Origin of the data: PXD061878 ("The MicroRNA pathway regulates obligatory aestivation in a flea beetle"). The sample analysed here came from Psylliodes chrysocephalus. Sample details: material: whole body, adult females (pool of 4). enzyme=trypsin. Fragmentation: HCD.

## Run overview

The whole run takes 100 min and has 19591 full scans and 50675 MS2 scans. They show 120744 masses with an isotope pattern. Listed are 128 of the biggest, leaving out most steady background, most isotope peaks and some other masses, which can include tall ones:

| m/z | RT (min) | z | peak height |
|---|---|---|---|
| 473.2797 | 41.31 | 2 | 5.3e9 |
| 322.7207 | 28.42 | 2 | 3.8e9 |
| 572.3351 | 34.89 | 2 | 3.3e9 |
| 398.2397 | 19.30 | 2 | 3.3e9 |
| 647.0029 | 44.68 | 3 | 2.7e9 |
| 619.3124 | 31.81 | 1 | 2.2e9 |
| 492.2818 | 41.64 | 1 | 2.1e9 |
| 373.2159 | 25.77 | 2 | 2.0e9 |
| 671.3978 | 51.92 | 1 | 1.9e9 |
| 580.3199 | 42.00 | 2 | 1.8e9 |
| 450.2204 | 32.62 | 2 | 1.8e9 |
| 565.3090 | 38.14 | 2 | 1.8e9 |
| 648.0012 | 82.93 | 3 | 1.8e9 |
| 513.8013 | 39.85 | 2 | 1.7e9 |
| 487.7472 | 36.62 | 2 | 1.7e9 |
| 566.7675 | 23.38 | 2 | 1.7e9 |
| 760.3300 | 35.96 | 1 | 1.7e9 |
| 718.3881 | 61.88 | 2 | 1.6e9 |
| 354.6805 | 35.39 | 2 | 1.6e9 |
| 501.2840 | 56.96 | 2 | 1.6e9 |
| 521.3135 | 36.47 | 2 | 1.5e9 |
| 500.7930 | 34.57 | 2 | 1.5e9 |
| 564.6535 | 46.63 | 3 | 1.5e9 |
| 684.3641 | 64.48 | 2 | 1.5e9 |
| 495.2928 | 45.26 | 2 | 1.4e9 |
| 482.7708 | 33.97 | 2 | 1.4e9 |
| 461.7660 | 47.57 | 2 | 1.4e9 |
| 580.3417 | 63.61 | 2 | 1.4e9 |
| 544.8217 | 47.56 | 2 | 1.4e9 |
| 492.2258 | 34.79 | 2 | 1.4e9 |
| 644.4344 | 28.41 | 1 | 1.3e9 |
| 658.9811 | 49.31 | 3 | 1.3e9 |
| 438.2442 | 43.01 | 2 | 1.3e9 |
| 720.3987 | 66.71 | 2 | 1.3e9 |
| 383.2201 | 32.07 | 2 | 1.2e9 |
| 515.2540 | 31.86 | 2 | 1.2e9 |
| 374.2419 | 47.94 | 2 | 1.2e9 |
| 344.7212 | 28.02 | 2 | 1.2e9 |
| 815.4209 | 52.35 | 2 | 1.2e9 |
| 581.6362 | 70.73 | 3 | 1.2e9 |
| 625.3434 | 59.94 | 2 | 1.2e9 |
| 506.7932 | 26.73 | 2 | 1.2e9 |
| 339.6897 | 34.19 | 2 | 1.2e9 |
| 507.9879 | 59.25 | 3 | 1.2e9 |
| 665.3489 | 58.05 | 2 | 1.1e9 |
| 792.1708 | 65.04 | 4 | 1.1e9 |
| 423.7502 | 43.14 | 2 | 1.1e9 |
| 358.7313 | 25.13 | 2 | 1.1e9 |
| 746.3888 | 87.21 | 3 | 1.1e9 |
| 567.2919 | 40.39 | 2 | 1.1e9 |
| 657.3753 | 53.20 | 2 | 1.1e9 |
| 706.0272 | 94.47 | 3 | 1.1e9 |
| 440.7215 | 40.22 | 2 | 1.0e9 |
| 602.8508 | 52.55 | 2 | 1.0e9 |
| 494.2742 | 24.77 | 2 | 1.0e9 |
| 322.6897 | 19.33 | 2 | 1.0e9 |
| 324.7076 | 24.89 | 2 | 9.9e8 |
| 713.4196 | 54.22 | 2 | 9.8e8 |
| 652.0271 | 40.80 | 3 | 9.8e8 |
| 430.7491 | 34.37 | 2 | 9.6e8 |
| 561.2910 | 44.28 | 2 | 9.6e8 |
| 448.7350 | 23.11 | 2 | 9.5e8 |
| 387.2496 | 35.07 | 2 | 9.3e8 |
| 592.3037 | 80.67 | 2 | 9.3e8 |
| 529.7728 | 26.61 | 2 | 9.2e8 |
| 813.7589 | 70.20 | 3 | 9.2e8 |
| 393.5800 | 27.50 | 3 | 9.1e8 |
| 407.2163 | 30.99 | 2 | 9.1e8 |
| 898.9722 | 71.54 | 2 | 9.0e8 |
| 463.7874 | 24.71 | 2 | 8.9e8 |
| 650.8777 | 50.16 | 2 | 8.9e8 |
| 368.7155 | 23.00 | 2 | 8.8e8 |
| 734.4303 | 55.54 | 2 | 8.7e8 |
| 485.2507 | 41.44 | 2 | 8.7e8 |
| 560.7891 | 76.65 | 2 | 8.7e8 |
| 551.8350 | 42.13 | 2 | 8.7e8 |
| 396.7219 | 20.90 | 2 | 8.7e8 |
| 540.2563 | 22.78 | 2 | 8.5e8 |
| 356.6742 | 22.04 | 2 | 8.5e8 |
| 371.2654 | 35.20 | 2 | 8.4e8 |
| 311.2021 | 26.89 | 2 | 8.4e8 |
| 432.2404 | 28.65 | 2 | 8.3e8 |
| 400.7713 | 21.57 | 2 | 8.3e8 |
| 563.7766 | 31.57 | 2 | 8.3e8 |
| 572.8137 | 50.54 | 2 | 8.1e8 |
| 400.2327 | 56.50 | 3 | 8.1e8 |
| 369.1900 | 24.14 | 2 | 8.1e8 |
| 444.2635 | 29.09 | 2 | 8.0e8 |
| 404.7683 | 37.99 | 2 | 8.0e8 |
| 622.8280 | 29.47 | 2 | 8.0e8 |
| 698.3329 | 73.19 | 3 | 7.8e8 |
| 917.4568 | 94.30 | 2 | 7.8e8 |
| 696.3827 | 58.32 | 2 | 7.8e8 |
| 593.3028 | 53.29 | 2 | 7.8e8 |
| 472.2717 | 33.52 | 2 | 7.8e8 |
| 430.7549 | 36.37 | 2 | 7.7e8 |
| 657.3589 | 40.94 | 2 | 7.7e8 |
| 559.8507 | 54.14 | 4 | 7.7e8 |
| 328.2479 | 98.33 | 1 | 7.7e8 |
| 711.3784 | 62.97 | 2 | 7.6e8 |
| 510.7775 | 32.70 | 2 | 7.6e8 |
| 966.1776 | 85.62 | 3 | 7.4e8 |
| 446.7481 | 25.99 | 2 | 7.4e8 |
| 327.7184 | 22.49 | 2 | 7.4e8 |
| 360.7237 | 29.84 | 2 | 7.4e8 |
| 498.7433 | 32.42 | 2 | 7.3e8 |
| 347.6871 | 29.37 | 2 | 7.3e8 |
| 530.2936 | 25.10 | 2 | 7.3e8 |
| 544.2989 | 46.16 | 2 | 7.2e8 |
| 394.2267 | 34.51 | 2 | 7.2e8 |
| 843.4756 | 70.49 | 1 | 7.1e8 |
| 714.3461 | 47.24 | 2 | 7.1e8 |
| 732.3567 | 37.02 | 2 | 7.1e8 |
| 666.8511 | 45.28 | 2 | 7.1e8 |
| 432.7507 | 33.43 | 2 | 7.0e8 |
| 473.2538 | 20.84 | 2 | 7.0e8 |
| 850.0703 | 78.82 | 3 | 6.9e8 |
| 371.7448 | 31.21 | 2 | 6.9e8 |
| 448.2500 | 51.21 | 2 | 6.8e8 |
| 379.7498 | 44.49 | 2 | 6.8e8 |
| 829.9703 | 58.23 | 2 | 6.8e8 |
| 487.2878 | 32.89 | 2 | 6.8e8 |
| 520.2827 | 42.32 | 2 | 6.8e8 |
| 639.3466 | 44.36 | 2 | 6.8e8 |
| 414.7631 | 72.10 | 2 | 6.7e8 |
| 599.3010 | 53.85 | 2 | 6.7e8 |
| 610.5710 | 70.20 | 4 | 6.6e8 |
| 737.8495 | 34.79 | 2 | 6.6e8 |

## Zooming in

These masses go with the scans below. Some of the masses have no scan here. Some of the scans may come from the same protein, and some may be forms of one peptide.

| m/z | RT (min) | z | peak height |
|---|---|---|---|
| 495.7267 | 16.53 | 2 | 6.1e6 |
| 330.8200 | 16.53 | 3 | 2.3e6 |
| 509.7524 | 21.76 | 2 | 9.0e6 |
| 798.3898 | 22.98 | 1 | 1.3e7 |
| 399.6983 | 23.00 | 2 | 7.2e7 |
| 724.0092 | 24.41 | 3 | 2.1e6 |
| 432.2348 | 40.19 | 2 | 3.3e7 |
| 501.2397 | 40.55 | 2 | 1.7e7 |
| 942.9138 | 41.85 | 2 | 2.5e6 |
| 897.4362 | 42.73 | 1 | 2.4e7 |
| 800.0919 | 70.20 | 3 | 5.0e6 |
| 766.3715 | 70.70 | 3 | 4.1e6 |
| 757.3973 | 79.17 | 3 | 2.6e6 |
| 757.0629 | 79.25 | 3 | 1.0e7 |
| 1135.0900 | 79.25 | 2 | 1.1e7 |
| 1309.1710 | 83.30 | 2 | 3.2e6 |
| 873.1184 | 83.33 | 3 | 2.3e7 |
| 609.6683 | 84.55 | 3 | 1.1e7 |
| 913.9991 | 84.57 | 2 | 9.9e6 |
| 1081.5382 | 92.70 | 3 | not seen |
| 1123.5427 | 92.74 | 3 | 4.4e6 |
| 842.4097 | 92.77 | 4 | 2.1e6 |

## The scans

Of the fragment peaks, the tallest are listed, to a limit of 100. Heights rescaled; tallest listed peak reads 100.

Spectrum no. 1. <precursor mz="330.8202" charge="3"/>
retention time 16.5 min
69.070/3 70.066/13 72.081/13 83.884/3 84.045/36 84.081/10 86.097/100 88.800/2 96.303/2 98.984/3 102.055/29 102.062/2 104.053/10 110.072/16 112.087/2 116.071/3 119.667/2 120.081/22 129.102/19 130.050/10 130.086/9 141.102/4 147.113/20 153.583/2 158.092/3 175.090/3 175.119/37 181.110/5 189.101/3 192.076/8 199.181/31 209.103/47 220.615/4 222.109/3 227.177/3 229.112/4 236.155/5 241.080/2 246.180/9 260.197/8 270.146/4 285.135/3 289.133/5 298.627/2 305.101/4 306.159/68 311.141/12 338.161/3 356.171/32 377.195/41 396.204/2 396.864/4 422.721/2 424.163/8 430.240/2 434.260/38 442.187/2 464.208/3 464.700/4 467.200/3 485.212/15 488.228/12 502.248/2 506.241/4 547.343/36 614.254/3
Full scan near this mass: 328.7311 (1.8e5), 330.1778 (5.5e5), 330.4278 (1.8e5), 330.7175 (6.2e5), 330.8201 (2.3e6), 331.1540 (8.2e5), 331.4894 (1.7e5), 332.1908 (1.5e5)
Match: AHFEEAMR - 0.99
Interpreted peaks:
m/z 84.045: E-H2O immonium
m/z 102.055: E immonium
m/z 104.053: M immonium
m/z 110.072: H immonium
m/z 112.087: R-NH3 immonium
m/z 120.081: F immonium
m/z 153.583: y2^2+
m/z 158.092: y1-NH3
m/z 175.119: y1
m/z 181.110: a2
m/z 189.101: y3^2+
m/z 209.103: b2
m/z 285.135: internal-HF
m/z 289.133: y2-NH3
m/z 298.627: b5-H2O^2+
m/z 306.159: y2
m/z 338.161: b3-H2O
m/z 356.171: b3
m/z 377.195: y3
m/z 467.200: b4-H2O
m/z 485.212: b4
m/z 488.228: y4-H2O
m/z 506.241: y4
m/z 614.254: b5

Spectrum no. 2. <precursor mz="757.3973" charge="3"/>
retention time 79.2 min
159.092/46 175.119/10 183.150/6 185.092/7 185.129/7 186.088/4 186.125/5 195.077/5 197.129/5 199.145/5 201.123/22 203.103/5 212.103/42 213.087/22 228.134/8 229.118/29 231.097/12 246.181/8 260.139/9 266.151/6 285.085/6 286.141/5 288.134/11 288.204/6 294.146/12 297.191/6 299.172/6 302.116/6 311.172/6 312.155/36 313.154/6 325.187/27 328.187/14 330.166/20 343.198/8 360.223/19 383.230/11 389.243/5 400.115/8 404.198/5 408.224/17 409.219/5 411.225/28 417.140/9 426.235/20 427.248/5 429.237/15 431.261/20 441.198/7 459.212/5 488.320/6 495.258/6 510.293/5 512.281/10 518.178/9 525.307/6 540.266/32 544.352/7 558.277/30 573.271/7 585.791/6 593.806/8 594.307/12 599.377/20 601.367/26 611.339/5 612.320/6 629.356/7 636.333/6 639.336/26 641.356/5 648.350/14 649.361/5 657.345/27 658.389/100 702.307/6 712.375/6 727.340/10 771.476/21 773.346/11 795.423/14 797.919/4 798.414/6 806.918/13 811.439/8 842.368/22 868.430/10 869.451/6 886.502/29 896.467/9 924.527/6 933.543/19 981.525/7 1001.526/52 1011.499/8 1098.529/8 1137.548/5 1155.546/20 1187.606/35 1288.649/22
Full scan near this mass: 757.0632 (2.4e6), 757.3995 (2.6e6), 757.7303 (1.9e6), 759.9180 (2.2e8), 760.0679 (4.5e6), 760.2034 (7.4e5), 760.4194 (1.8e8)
Match: ETVVEVPNITWDDIGGLANVK at M+1 - 0.99
Interpreted peaks:
m/z 159.092: W immonium
m/z 185.129: internal-LA
m/z 186.088: internal-AN
m/z 197.129: internal-VP
m/z 199.145: internal-VV
m/z 201.123: internal-TV
m/z 203.103: a2
m/z 212.103: internal-PN
m/z 213.087: b2-H2O
m/z 228.134: internal-NI
m/z 229.118: internal-VE
m/z 231.097: b2
m/z 246.181: y2
m/z 260.139: internal-TW-CO
m/z 286.141: internal-DIG
m/z 288.134: internal-TW
m/z 299.172: internal-LAN
m/z 302.116: internal-WD
m/z 311.172: internal-VPN
m/z 312.155: b3-H2O
m/z 325.187: internal-PNI
m/z 328.187: internal-VVE
m/z 330.166: b3
m/z 343.198: y3-NH3
m/z 360.223: y3
m/z 411.225: b4-H2O
m/z 417.140: internal-WDD
m/z 426.235: internal-PNIT
m/z 429.237: b4
m/z 431.261: y4
m/z 540.266: b5-H2O
m/z 558.277: b5
m/z 585.791: y11-NH3^2+
m/z 594.307: y11^2+
m/z 601.367: y6
m/z 639.336: b6-H2O
m/z 641.356: y7-NH3
m/z 657.345: b6
m/z 658.389: y7
m/z 727.340: internal-PNITWD
m/z 771.476: y8
m/z 797.919: y15-H2O^2+
m/z 798.414: y15-NH3^2+
m/z 806.918: y15^2+
m/z 886.502: y9
m/z 981.525: b9
m/z 1001.526: y10
m/z 1187.606: y11
m/z 1288.649: y12

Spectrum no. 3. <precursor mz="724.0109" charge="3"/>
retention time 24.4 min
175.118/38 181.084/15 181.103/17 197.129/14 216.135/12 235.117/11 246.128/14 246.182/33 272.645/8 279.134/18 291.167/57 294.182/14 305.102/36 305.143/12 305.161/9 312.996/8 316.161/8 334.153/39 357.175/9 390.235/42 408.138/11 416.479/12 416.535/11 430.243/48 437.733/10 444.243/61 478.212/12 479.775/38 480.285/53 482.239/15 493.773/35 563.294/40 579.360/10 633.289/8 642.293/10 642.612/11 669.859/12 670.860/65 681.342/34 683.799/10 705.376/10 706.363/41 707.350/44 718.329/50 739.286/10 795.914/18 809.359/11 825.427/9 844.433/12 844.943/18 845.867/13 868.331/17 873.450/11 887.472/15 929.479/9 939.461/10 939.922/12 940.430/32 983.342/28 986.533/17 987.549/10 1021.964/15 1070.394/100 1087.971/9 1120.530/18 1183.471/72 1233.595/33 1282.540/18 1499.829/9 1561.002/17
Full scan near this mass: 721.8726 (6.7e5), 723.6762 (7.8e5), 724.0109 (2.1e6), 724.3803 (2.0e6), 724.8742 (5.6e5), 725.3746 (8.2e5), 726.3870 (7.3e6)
Match: RKETVC[+57.0215]IVLSDETC[+57.0215]SDEK at M+1 - 0.90
Interpreted peaks:
m/z 444.243: b7^2+
m/z 478.212: y4
m/z 493.773: b8^2+
m/z 707.350: b12-NH3^2+
m/z 739.286: y6
m/z 868.331: y7
m/z 887.472: b7
m/z 986.533: b8
m/z 1070.394: y9
m/z 1183.471: y10
m/z 1282.540: y11

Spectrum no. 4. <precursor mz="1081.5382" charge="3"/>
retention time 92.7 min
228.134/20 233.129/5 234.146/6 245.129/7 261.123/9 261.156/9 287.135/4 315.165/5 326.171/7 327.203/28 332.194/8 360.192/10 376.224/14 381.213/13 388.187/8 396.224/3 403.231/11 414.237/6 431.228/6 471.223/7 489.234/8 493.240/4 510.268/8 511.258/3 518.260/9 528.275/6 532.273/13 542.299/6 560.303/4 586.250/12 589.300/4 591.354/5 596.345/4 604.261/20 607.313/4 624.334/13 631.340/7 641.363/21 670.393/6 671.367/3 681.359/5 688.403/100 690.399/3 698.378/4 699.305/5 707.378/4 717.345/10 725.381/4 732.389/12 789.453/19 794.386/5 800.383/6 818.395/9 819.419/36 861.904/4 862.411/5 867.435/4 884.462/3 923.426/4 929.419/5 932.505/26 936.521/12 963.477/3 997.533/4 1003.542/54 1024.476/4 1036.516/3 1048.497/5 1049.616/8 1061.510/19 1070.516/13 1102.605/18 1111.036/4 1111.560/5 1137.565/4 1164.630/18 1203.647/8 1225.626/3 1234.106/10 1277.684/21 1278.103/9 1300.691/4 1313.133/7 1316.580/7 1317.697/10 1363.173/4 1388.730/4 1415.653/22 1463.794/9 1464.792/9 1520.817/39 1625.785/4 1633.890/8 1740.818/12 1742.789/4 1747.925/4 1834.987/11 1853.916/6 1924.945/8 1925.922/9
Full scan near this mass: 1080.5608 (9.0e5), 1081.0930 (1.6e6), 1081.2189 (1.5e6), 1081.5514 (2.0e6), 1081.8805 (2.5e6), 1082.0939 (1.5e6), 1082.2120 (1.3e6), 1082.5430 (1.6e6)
Match: unassigned

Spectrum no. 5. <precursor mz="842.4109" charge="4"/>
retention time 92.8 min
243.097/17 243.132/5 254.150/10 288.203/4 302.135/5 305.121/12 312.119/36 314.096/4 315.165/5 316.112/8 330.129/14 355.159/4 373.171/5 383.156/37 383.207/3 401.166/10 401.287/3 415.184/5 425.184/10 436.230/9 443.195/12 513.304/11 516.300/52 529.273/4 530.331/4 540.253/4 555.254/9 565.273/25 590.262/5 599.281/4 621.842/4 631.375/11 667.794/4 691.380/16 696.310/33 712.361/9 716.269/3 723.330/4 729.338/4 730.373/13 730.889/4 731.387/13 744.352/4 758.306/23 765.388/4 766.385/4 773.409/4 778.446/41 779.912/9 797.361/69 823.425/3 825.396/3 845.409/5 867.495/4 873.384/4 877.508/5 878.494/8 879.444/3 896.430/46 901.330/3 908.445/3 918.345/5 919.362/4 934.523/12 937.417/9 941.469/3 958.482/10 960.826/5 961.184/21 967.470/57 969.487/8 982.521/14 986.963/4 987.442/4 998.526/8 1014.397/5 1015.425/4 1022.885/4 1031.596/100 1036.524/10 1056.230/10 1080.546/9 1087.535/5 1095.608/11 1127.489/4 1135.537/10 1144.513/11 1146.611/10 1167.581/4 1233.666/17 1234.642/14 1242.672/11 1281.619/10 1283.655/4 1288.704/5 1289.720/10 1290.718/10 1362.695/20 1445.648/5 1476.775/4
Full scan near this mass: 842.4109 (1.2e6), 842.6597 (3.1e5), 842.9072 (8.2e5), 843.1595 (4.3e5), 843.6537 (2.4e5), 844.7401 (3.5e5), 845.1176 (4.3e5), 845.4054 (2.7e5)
Match: EKMDLIDLEDDQIDAEVLNSLAVTMENFR - 0.99
Interpreted peaks:
m/z 315.165: internal-LNS
m/z 316.112: internal-DAE
m/z 415.184: internal-DAEV
m/z 436.230: y3
m/z 565.273: y4
m/z 599.281: b5-H2O
m/z 696.310: y5
m/z 712.361: b6-H2O
m/z 723.330: b12^2+
m/z 730.373: b6
m/z 797.361: y6
m/z 845.409: b7
m/z 896.430: y7
m/z 937.417: b16^2+
m/z 941.469: b8-NH3
m/z 958.482: b8
m/z 967.470: y8
m/z 986.963: b17^2+
m/z 1080.546: y9
m/z 1087.535: b9
m/z 1135.537: b20-NH3^2+
m/z 1167.581: y10
m/z 1281.619: y11
m/z 1445.648: b12
m/z 1476.775: y13-NH3

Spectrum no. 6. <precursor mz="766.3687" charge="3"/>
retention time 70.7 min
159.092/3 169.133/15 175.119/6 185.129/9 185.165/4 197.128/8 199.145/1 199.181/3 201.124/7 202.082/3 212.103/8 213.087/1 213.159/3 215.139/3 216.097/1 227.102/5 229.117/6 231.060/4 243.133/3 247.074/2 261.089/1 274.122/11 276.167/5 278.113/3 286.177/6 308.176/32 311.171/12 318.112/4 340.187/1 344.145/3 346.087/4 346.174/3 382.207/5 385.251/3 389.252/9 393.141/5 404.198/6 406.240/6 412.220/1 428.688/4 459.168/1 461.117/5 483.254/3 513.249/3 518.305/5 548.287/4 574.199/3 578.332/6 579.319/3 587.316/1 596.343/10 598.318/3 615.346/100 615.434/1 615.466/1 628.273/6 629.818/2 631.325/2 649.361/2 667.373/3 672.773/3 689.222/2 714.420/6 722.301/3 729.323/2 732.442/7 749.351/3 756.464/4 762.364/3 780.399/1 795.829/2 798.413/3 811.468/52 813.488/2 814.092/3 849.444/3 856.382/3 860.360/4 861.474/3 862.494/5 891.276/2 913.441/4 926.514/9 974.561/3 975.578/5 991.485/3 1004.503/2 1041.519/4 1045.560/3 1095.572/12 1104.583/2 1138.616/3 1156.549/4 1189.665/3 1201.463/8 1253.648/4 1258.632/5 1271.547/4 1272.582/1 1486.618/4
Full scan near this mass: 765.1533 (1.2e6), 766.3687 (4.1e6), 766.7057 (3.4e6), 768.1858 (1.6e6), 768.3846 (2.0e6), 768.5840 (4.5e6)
Match: ALTPNVAMDLDDDDPVPEITR - 0.99
Interpreted peaks:
m/z 169.133: internal-PV-CO
m/z 175.119: y1
m/z 185.129: b2
m/z 197.128: internal-PV
m/z 201.124: internal-DL-CO
m/z 212.103: internal-PN
m/z 213.087: internal-DP
m/z 215.139: internal-LT
m/z 227.102: internal-PE
m/z 229.117: internal-DL
m/z 231.060: internal-DD
m/z 243.133: internal-EI
m/z 247.074: internal-MD
m/z 276.167: y2
m/z 286.177: b3
m/z 308.176: y5^2+
m/z 311.171: internal-PNV
m/z 318.112: internal-AMD
m/z 340.187: internal-PEI
m/z 344.145: internal-DLD
m/z 346.087: internal-DDD
m/z 382.207: internal-PNVA
m/z 389.252: y3
m/z 406.240: y7^2+
m/z 412.220: internal-TPNV
m/z 461.117: internal-DDDD
m/z 513.249: internal-PNVAM
m/z 578.332: b6-H2O
m/z 579.319: b6-NH3
m/z 596.343: b6
m/z 598.318: y5-NH3
m/z 615.346: y5
m/z 628.273: internal-PNVAMD
m/z 649.361: b7-H2O
m/z 667.373: b7
m/z 714.420: y6
m/z 780.399: b8-H2O
m/z 798.413: b8
m/z 811.468: y7
m/z 913.441: b9
m/z 1041.519: y9
m/z 1156.549: y10
m/z 1486.618: b14

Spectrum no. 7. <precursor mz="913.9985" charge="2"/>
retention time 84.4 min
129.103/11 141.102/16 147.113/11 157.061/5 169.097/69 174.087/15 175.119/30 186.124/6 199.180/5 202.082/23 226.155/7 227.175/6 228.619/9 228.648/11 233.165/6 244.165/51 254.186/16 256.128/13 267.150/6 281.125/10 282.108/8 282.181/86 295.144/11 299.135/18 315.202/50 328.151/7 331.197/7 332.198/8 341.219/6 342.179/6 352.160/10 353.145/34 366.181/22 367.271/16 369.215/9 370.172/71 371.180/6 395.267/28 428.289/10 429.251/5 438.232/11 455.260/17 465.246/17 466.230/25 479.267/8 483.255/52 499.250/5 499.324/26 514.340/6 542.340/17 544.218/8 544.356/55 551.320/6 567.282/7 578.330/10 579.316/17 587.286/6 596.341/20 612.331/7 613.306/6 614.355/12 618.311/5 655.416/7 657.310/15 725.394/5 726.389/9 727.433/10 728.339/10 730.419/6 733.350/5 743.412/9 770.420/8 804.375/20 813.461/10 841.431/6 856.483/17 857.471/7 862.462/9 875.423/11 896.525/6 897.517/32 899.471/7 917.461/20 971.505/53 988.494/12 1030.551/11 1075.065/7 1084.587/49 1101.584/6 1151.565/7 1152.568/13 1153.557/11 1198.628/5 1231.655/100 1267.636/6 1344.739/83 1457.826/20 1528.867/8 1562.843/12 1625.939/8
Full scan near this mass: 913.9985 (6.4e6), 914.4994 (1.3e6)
Match: NSPAIIFIDELDAIAPK - 0.99
Interpreted peaks:
m/z 129.103: y1-H2O
m/z 141.102: internal-PA-CO
m/z 147.113: y1
m/z 169.097: internal-PA
m/z 174.087: a2
m/z 199.180: internal-II-CO
m/z 202.082: b2
m/z 226.155: y2-H2O
m/z 227.175: internal-II
m/z 244.165: y2
m/z 256.128: internal-SPA
m/z 281.125: b3-H2O
m/z 282.108: b3-NH3
m/z 282.181: internal-PAI
m/z 299.135: b3
m/z 315.202: y3
m/z 342.179: a4
m/z 352.160: b4-H2O
m/z 353.145: b4-NH3
m/z 369.215: internal-SPAI
m/z 370.172: b4
m/z 395.267: internal-PAII
m/z 428.289: y4
m/z 455.260: a5
m/z 465.246: b5-H2O
m/z 466.230: b5-NH3
m/z 483.255: b5
m/z 499.324: y5
m/z 578.330: b6-H2O
m/z 579.316: b6-NH3
m/z 596.341: b6
m/z 614.355: y6
m/z 655.416: internal-PAIIFI
m/z 725.394: b7-H2O
m/z 727.433: y7
m/z 743.412: b7
m/z 813.461: y15^2+
m/z 1084.587: y10
m/z 1231.655: y11
m/z 1344.739: y12
m/z 1457.826: y13
m/z 1528.867: y14

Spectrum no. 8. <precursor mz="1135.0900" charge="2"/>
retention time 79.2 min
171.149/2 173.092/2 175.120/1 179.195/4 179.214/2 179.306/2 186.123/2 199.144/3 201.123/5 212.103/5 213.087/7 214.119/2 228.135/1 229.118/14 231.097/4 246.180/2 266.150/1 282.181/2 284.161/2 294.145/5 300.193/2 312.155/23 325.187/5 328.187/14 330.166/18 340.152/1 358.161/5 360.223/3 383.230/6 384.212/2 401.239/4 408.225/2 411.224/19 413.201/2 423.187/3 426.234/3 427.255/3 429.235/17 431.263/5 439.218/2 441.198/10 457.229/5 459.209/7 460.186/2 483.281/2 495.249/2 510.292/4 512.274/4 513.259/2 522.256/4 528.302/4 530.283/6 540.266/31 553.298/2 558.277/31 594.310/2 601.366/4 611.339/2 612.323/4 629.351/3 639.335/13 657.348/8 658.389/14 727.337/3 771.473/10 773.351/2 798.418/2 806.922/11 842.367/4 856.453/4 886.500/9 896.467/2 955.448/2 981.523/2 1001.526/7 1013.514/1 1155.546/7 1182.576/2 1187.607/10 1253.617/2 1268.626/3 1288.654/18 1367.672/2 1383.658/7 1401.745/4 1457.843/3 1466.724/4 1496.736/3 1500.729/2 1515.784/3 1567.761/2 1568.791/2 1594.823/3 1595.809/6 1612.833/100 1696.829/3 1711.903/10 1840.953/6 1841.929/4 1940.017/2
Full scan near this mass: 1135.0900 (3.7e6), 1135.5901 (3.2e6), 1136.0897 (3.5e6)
Match: ETVVEVPNITWDDIGGLANVK - 0.99
Interpreted peaks:
m/z 171.149: internal-VV-CO
m/z 186.123: internal-NV-CO
m/z 199.144: internal-VV
m/z 201.123: internal-TV
m/z 212.103: internal-PN
m/z 213.087: b2-H2O
m/z 214.119: internal-NV
m/z 228.135: internal-NI
m/z 229.118: internal-VE
m/z 231.097: b2
m/z 246.180: y2
m/z 282.181: internal-TVV-H2O
m/z 300.193: internal-TVV
m/z 312.155: b3-H2O
m/z 325.187: internal-PNI
m/z 328.187: internal-VVE
m/z 330.166: b3
m/z 360.223: y3
m/z 401.239: a4
m/z 411.224: b4-H2O
m/z 426.234: internal-PNIT
m/z 427.255: internal-VVEV
m/z 429.235: b4
m/z 431.263: y4
m/z 530.283: a5
m/z 540.266: b5-H2O
m/z 558.277: b5
m/z 594.310: y11^2+
m/z 601.366: y6
m/z 629.351: a6
m/z 639.335: b6-H2O
m/z 657.348: b6
m/z 658.389: y7
m/z 727.337: internal-PNITWD
m/z 771.473: y8
m/z 806.922: y15^2+
m/z 856.453: y16^2+
m/z 886.500: y9
m/z 981.523: b9
m/z 1001.526: y10
m/z 1187.607: y11
m/z 1288.654: y12
m/z 1401.745: y13
m/z 1515.784: y14
m/z 1594.823: y15-H2O
m/z 1595.809: y15-NH3
m/z 1612.833: y15
m/z 1711.903: y16
m/z 1840.953: y17
m/z 1940.017: y18

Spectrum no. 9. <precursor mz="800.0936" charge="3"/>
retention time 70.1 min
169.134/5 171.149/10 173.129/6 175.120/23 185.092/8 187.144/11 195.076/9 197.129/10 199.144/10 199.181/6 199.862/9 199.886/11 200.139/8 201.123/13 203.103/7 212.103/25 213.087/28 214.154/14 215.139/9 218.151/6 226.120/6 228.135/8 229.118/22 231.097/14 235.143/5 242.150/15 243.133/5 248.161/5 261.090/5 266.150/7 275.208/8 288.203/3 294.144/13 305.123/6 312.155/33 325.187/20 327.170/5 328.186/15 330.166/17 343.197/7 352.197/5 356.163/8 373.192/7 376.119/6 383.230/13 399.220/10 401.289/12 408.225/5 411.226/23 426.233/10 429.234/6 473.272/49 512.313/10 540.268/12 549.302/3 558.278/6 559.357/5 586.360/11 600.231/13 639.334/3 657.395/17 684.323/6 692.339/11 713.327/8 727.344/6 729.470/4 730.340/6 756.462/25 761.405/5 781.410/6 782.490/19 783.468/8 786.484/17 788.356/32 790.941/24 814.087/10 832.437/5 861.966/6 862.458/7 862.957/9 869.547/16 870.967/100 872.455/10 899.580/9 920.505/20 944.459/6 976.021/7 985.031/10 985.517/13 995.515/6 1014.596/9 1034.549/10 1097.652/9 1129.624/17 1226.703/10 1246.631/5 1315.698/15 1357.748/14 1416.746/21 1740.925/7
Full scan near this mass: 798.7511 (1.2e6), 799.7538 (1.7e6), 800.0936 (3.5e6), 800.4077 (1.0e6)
Match: ETVVEVPNITWDDIGGLANVKK at M+1 - 0.99
Interpreted peaks:
m/z 203.103: a2
m/z 213.087: b2-H2O
m/z 228.135: internal-IGG
m/z 231.097: b2
m/z 242.150: internal-GLA
m/z 275.208: y2
m/z 312.155: b3-H2O
m/z 325.187: internal-PNI
m/z 328.186: internal-VVE
m/z 330.166: b3
m/z 411.226: b4-H2O
m/z 426.233: internal-PNIT
m/z 429.234: b4
m/z 540.268: b5-H2O
m/z 558.278: b5
m/z 559.357: y5
m/z 639.334: b6-H2O
m/z 727.344: internal-PNITWD
m/z 729.470: y7
m/z 786.484: y8
m/z 861.966: y16-H2O^2+
m/z 862.458: y16-NH3^2+
m/z 862.957: y16-NH3^2+ isotope
m/z 870.967: y16^2+
m/z 899.580: y9
m/z 920.505: y17^2+
m/z 976.021: y18-H2O^2+
m/z 985.031: y18^2+
m/z 1014.596: y10
m/z 1034.549: y19^2+
m/z 1129.624: y11
m/z 1315.698: y12
m/z 1416.746: y13
m/z 1740.925: y16

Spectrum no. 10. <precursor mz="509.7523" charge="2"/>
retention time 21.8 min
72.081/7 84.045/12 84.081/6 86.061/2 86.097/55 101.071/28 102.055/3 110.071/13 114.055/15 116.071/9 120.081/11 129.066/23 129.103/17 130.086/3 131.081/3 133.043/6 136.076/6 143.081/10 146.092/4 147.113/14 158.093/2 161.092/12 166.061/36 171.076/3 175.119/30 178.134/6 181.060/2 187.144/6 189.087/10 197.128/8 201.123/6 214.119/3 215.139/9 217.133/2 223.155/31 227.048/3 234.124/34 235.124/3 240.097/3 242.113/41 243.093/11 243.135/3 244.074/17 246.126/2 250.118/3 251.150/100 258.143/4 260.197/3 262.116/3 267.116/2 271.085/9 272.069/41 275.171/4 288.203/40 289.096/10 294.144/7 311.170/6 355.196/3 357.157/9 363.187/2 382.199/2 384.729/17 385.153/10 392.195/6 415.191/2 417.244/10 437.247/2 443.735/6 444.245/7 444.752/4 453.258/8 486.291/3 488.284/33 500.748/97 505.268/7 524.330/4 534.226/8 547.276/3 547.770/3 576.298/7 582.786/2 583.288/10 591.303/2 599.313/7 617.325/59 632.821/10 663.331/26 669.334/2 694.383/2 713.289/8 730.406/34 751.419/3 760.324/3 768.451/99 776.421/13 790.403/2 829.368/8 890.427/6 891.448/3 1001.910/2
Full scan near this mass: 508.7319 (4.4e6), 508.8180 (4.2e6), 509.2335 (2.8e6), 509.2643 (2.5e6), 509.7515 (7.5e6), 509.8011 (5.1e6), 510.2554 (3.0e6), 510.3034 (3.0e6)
Match: QC[+57.0215]IEAEIR - 0.99
Interpreted peaks:
m/z 84.045: E-H2O immonium
m/z 86.097: L/I immonium
m/z 101.071: a1
m/z 102.055: E immonium
m/z 133.043: C(cam) immonium
m/z 158.093: y1-NH3
m/z 175.119: y1
m/z 271.085: b2-H2O
m/z 272.069: b2-NH3
m/z 288.203: y2
m/z 289.096: b2
m/z 385.153: b3-NH3
m/z 417.244: y3
m/z 488.284: y4
m/z 500.748: prec-H2O^2+
m/z 599.313: y5-H2O
m/z 617.325: y5
m/z 713.289: b6-H2O
m/z 730.406: y6

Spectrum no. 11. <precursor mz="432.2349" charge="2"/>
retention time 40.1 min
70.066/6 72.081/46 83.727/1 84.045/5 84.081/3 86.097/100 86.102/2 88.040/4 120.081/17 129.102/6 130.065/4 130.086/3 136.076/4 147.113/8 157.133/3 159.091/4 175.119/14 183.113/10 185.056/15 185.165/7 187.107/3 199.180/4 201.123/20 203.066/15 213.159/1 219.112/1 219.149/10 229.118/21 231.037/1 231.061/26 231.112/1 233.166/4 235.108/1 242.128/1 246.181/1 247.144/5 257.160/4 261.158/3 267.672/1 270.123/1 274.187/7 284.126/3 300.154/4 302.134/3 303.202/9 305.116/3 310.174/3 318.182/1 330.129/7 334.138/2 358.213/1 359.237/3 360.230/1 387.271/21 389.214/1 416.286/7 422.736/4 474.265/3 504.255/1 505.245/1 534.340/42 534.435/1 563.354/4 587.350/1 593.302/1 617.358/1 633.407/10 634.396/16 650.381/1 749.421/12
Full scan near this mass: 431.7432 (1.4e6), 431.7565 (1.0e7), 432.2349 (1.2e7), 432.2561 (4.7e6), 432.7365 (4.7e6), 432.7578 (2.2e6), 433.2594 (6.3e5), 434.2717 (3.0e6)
Match: DDVFIVR - 0.98
Interpreted peaks:
m/z 72.081: V immonium
m/z 86.097: L/I immonium
m/z 88.040: a1
m/z 120.081: F immonium
m/z 175.119: y1
m/z 185.165: internal-IV-CO
m/z 203.066: a2
m/z 213.159: internal-IV
m/z 219.149: internal-VF-CO
m/z 231.061: b2
m/z 233.166: internal-FI-CO
m/z 247.144: internal-VF
m/z 257.160: y2-NH3
m/z 261.158: internal-FI
m/z 267.672: y4^2+
m/z 274.187: y2
m/z 302.134: a3
m/z 330.129: b3
m/z 360.230: internal-VFI
m/z 387.271: y3
m/z 534.340: y4
m/z 633.407: y5
Probably mixed in: LDAFLGVK [z=2] - y1 147.113, b2 229.118, y2 246.181, b3 300.154, y3 303.202, y4 416.286, y5 563.354, y6 634.396, y7 749.421

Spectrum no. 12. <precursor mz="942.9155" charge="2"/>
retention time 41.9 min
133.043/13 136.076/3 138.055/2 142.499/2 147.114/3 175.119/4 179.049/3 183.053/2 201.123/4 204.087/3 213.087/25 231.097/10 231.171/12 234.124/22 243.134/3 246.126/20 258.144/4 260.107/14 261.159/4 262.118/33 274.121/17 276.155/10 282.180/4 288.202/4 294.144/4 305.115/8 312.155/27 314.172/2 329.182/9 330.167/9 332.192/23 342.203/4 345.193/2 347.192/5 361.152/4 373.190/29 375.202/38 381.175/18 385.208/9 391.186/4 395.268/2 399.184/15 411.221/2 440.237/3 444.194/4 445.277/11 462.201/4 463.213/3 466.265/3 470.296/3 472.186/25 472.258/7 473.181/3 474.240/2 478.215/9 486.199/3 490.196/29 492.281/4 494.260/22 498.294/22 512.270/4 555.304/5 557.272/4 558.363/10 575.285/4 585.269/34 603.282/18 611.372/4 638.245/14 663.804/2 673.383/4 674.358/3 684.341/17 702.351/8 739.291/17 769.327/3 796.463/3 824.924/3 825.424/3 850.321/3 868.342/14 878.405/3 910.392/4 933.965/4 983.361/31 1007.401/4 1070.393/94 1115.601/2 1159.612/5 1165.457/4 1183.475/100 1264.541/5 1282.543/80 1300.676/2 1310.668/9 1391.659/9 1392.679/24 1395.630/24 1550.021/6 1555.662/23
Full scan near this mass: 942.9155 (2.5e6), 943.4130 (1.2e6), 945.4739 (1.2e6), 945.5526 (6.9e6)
Match: ETVC[+57.0215]IVLSDETC[+57.0215]SDEK - 0.99
Interpreted peaks:
m/z 133.043: C(cam) immonium
m/z 147.114: y1
m/z 201.123: internal-TV
m/z 213.087: b2-H2O
m/z 231.097: b2
m/z 246.126: internal-C[+57.0215]I-CO
m/z 258.144: y2-H2O
m/z 260.107: internal-VC[+57.0215]
m/z 274.121: internal-C[+57.0215]I
m/z 276.155: y2
m/z 312.155: b3-H2O
m/z 330.167: b3
m/z 361.152: internal-TVC[+57.0215]
m/z 373.190: internal-VC[+57.0215]I
m/z 391.186: y3
m/z 462.201: a4
m/z 472.186: b4-H2O
m/z 472.258: internal-VC[+57.0215]IV
m/z 474.240: internal-TVC[+57.0215]I
m/z 478.215: y4
m/z 490.196: b4
m/z 575.285: a5
m/z 585.269: b5-H2O
m/z 603.282: b5
m/z 638.245: y5
m/z 674.358: a6
m/z 684.341: b6-H2O
m/z 702.351: b6
m/z 739.291: y6
m/z 769.327: y13-H2O^2+
m/z 850.321: y7-H2O
m/z 868.342: y7
m/z 878.405: y15^2+
m/z 983.361: y8
m/z 1070.393: y9
m/z 1165.457: y10-H2O
m/z 1183.475: y10
m/z 1264.541: y11-H2O
m/z 1282.543: y11
m/z 1395.630: y12
m/z 1555.662: y13

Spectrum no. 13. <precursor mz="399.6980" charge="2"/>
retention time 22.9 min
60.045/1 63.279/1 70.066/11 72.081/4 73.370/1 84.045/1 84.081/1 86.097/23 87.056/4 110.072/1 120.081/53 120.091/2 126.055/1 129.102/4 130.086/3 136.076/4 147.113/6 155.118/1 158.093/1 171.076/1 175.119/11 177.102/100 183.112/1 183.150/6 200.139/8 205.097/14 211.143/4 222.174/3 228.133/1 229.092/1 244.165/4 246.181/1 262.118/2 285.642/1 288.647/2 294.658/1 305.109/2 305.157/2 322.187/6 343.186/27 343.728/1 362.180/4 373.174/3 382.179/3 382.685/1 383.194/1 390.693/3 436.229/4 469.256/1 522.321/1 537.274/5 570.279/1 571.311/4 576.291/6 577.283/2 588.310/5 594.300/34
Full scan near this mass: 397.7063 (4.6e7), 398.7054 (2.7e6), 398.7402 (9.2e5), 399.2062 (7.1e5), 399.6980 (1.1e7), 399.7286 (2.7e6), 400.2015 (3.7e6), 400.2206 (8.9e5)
Match: GFGTNFR - 0.99
Interpreted peaks:
m/z 87.056: N immonium
m/z 120.081: F immonium
m/z 158.093: y1-NH3
m/z 175.119: y1
m/z 177.102: a2
m/z 205.097: b2
m/z 262.118: b3
m/z 288.647: y5-H2O^2+
m/z 305.157: y2-NH3
m/z 322.187: y2
m/z 362.180: y6-H2O^2+
m/z 390.693: prec-H2O^2+
m/z 436.229: y3
m/z 537.274: y4
m/z 576.291: y5-H2O
m/z 594.300: y5

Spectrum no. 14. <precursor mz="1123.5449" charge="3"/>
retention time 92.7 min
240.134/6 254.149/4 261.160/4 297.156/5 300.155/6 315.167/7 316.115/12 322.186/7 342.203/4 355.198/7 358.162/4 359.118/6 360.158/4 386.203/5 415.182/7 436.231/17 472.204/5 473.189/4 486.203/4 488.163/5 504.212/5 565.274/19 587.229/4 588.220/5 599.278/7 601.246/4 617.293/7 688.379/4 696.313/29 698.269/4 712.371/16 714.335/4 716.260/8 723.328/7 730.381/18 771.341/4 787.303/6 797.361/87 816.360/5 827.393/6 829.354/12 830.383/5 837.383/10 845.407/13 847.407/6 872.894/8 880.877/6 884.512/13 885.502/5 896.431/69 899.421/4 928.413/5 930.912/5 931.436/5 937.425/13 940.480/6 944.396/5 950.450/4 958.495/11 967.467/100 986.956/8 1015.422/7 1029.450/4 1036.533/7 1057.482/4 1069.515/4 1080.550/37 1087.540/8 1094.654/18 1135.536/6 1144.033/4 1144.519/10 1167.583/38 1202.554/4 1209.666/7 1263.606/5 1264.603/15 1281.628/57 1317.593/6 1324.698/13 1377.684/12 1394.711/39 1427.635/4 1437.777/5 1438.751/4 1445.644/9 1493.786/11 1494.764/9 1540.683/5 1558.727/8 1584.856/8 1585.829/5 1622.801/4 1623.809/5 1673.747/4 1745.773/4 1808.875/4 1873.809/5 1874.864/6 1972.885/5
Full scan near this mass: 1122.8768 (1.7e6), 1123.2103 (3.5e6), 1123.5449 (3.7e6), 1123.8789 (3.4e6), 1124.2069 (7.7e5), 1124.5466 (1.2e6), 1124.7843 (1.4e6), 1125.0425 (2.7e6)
Match: EKMDLIDLEDDQIDAEVLNSLAVTMENFR at M+2 - 0.99
Interpreted peaks:
m/z 240.134: b2-H2O
m/z 297.156: internal-LNS-H2O
m/z 300.155: internal-IDA
m/z 315.167: internal-LNS
m/z 316.115: internal-DAE
m/z 322.186: y2
m/z 342.203: internal-DLI
m/z 358.162: internal-DLE
m/z 359.118: internal-DDQ
m/z 360.158: internal-MDL
m/z 386.203: internal-NSLA
m/z 415.182: internal-DAEV
m/z 436.231: y3
m/z 472.204: internal-DDQI
m/z 473.189: internal-DLED
m/z 486.203: b4-H2O
m/z 488.163: internal-EDDQ
m/z 504.212: b4
m/z 565.274: y4
m/z 599.278: b5-H2O
m/z 617.293: b5
m/z 696.313: y5
m/z 712.371: b6-H2O
m/z 723.328: b12^2+
m/z 730.381: b6
m/z 797.361: y6
m/z 827.393: b7-H2O
m/z 837.383: b14^2+
m/z 845.407: b7
m/z 872.894: b15^2+
m/z 896.431: y7
m/z 928.413: b16-H2O^2+
m/z 937.425: b16^2+
m/z 940.480: b8-H2O
m/z 950.450: y8-NH3
m/z 958.495: b8
m/z 967.467: y8
m/z 986.956: b17^2+
m/z 1069.515: b9-H2O
m/z 1080.550: y9
m/z 1087.540: b9
m/z 1135.536: b20-NH3^2+
m/z 1144.033: b20^2+
m/z 1167.583: y10
m/z 1202.554: b10
m/z 1263.606: y11-H2O
m/z 1264.603: y11-NH3
m/z 1281.628: y11
m/z 1317.593: b11
m/z 1377.684: y12-NH3
m/z 1394.711: y12
m/z 1427.635: b12-H2O
m/z 1445.644: b12
m/z 1493.786: y13
m/z 1558.727: b13
m/z 1622.801: y14
m/z 1623.809: y14 isotope
m/z 1673.747: b14
m/z 1808.875: y16
m/z 1972.885: b17

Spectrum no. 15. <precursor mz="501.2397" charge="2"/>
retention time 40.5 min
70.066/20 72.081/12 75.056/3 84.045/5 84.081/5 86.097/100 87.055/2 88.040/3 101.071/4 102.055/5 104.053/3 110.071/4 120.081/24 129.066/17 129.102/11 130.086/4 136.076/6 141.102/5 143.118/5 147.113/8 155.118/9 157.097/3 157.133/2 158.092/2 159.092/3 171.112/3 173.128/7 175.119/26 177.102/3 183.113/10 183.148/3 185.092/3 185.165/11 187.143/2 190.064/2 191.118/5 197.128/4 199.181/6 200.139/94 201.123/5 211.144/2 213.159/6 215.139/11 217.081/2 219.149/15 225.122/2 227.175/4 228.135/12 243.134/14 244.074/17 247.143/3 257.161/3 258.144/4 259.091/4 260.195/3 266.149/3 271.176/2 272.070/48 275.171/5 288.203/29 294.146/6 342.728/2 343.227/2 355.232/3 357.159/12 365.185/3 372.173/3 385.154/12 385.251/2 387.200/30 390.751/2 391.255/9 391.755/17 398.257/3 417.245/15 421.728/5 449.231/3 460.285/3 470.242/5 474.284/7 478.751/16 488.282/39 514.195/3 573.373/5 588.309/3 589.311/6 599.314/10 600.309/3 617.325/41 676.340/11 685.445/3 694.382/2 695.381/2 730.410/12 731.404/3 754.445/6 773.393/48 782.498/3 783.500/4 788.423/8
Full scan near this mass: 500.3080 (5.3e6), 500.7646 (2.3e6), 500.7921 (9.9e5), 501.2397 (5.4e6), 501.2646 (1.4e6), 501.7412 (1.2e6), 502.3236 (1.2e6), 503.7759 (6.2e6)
Relative to scan 10, the neutral mass is about 17.03 Da lighter. The peaks in common include that scan's y1, y2, y3, y4, y5 and y6. Moved by the same mass: that scan's b2 to 272.070.
Match: [-17.0265]-QC[+57.0215]IEAEIR - 0.99
Interpreted peaks:
m/z 84.045: a1
m/z 86.097: L/I immonium
m/z 101.071: Q immonium
m/z 102.055: E immonium
m/z 158.092: y1-NH3
m/z 175.119: y1
m/z 244.074: a2
m/z 271.176: y2-NH3
m/z 272.070: b2
m/z 288.203: y2
m/z 357.159: a3
m/z 385.154: b3
m/z 417.245: y3
m/z 488.282: y4
m/z 514.195: b4
m/z 599.314: y5-H2O
m/z 617.325: y5
m/z 730.410: y6

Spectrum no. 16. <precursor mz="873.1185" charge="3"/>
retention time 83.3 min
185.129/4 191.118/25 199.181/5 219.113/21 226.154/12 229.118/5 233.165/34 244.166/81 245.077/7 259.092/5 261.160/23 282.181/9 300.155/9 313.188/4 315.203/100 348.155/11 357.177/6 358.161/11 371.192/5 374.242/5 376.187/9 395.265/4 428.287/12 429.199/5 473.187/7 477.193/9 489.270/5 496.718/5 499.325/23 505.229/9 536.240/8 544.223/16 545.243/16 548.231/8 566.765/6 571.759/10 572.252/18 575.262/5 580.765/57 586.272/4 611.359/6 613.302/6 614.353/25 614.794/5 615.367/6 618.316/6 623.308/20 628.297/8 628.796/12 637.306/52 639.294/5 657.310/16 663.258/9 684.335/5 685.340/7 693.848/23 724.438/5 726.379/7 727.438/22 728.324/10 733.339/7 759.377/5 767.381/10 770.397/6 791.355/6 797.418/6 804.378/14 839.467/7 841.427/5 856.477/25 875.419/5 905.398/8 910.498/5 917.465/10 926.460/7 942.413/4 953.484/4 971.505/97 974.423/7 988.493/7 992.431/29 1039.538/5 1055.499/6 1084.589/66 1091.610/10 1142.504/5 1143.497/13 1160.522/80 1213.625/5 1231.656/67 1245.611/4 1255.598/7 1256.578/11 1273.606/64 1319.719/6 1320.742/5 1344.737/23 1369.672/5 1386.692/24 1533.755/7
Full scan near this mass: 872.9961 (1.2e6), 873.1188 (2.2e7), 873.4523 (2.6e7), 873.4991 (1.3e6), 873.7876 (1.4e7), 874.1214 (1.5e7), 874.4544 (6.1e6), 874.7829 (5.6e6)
Compared with scan 7, this peptide measures about 790.35 Da heavier. Shared peaks include scan 7's y3, y4, y5, y6, y7, y10, y11 and y12. Moved by the same mass: scan 7's b2 to 992.431 (b9 here), b4 to 1160.522 (b11 here), b5 to 1273.606 (b12 here), b6 to 1386.692 (b13 here), b7 to 1533.755 (b14 here).
Match: AFEEADKNSPAIIFIDELDAIAPK - 0.99
Interpreted peaks:
m/z 185.129: internal-AI
m/z 191.118: a2
m/z 219.113: b2
m/z 226.154: y2-H2O
m/z 229.118: internal-ID
m/z 233.165: internal-IF-CO
m/z 244.166: y2
m/z 245.077: internal-DE
m/z 259.092: internal-EE
m/z 261.160: internal-IF
m/z 282.181: internal-PAI
m/z 300.155: internal-LDA
m/z 315.203: y3
m/z 348.155: b3
m/z 358.161: internal-IDE
m/z 371.192: internal-DAIA
m/z 374.242: internal-IIF
m/z 376.187: internal-FID
m/z 395.265: internal-PAII
m/z 428.287: y4
m/z 429.199: internal-ELDA
m/z 473.187: internal-DELD
m/z 477.193: b4
m/z 489.270: internal-IFID
m/z 496.718: b9^2+
m/z 499.325: y5
m/z 505.229: internal-FIDE
m/z 536.240: b10-H2O^2+
m/z 545.243: b10^2+
m/z 548.231: b5
m/z 571.759: b11-H2O^2+
m/z 572.252: b11-NH3^2+
m/z 580.765: b11^2+
m/z 614.353: y6
m/z 628.297: b12-H2O^2+
m/z 628.796: b12-NH3^2+
m/z 637.306: b12^2+
m/z 663.258: b6
m/z 685.340: b13-NH3^2+
m/z 693.848: b13^2+
m/z 727.438: y7
m/z 767.381: b14^2+
m/z 791.355: b7
m/z 856.477: y8
m/z 905.398: b8
m/z 971.505: y9
m/z 974.423: b9-H2O
m/z 992.431: b9
m/z 1084.589: y10
m/z 1142.504: b11-H2O
m/z 1143.497: b11-NH3
m/z 1160.522: b11
m/z 1231.656: y11
m/z 1245.611: a12
m/z 1255.598: b12-H2O
m/z 1256.578: b12-NH3
m/z 1273.606: b12
m/z 1344.737: y12
m/z 1369.672: b13-NH3
m/z 1386.692: b13
m/z 1533.755: b14

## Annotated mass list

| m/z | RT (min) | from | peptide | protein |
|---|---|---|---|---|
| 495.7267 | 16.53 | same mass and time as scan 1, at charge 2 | AHFEEAMR | vesicle-fusing ATPase (A0A9P0G9Y4) |
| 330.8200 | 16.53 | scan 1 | AHFEEAMR | vesicle-fusing ATPase (A0A9P0G9Y4) |
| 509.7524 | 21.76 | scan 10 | QC[+57.0215]IEAEIR | vesicle-fusing ATPase (A0A9P0G9Y4) |
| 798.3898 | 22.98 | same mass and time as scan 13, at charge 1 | GFGTNFR | vesicle-fusing ATPase (A0A9P0G9Y4) |
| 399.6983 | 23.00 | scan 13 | GFGTNFR | vesicle-fusing ATPase (A0A9P0G9Y4) |
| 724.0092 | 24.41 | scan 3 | RKETVC[+57.0215]IVLSDETC[+57.0215]SDEK at M+1 | vesicle-fusing ATPase (A0A9P0G9Y4) |
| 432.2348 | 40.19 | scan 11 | DDVFIVR | vesicle-fusing ATPase (A0A9P0G9Y4) |
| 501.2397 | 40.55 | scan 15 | [-17.0265]-QC[+57.0215]IEAEIR | vesicle-fusing ATPase (A0A9P0G9Y4) |
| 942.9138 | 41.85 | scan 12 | ETVC[+57.0215]IVLSDETC[+57.0215]SDEK | vesicle-fusing ATPase (A0A9P0G9Y4) |
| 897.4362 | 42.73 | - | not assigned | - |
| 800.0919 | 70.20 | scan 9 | ETVVEVPNITWDDIGGLANVKK at M+1 | vesicle-fusing ATPase (A0A9P0G9Y4) |
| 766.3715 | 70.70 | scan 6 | ALTPNVAMDLDDDDPVPEITR | vesicle-fusing ATPase (A0A9P0G9Y4) |
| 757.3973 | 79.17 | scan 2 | ETVVEVPNITWDDIGGLANVK at M+1 | vesicle-fusing ATPase (A0A9P0G9Y4) |
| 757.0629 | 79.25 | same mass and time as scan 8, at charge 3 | ETVVEVPNITWDDIGGLANVK | vesicle-fusing ATPase (A0A9P0G9Y4) |
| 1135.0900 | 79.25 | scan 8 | ETVVEVPNITWDDIGGLANVK | vesicle-fusing ATPase (A0A9P0G9Y4) |
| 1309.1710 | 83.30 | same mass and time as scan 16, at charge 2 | AFEEADKNSPAIIFIDELDAIAPK | vesicle-fusing ATPase (A0A9P0G9Y4) |
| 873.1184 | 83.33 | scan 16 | AFEEADKNSPAIIFIDELDAIAPK | vesicle-fusing ATPase (A0A9P0G9Y4) |
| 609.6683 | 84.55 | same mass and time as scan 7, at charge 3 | NSPAIIFIDELDAIAPK | vesicle-fusing ATPase (A0A9P0G9Y4) |
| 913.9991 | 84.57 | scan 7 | NSPAIIFIDELDAIAPK | vesicle-fusing ATPase (A0A9P0G9Y4) |
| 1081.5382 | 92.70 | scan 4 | not assigned | - |
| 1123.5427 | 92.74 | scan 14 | EKMDLIDLEDDQIDAEVLNSLAVTMENFR at M+2 | vesicle-fusing ATPase (A0A9P0G9Y4) |
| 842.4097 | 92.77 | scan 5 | EKMDLIDLEDDQIDAEVLNSLAVTMENFR | vesicle-fusing ATPase (A0A9P0G9Y4) |

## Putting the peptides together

- Scans 1, 2, 3, 5, 6, 7, 8, 9, 10, 11, 12, 13, 14, 15 and 16: 12 peptides of vesicle-fusing ATPase (PSYICH_LOCUS3074, A0A9P0G9Y4). These scans cover residues 62-79, 147-153, 287-310, 423-451, 464-485, 699-706, 712-740 and 766-772 of its 803 residues.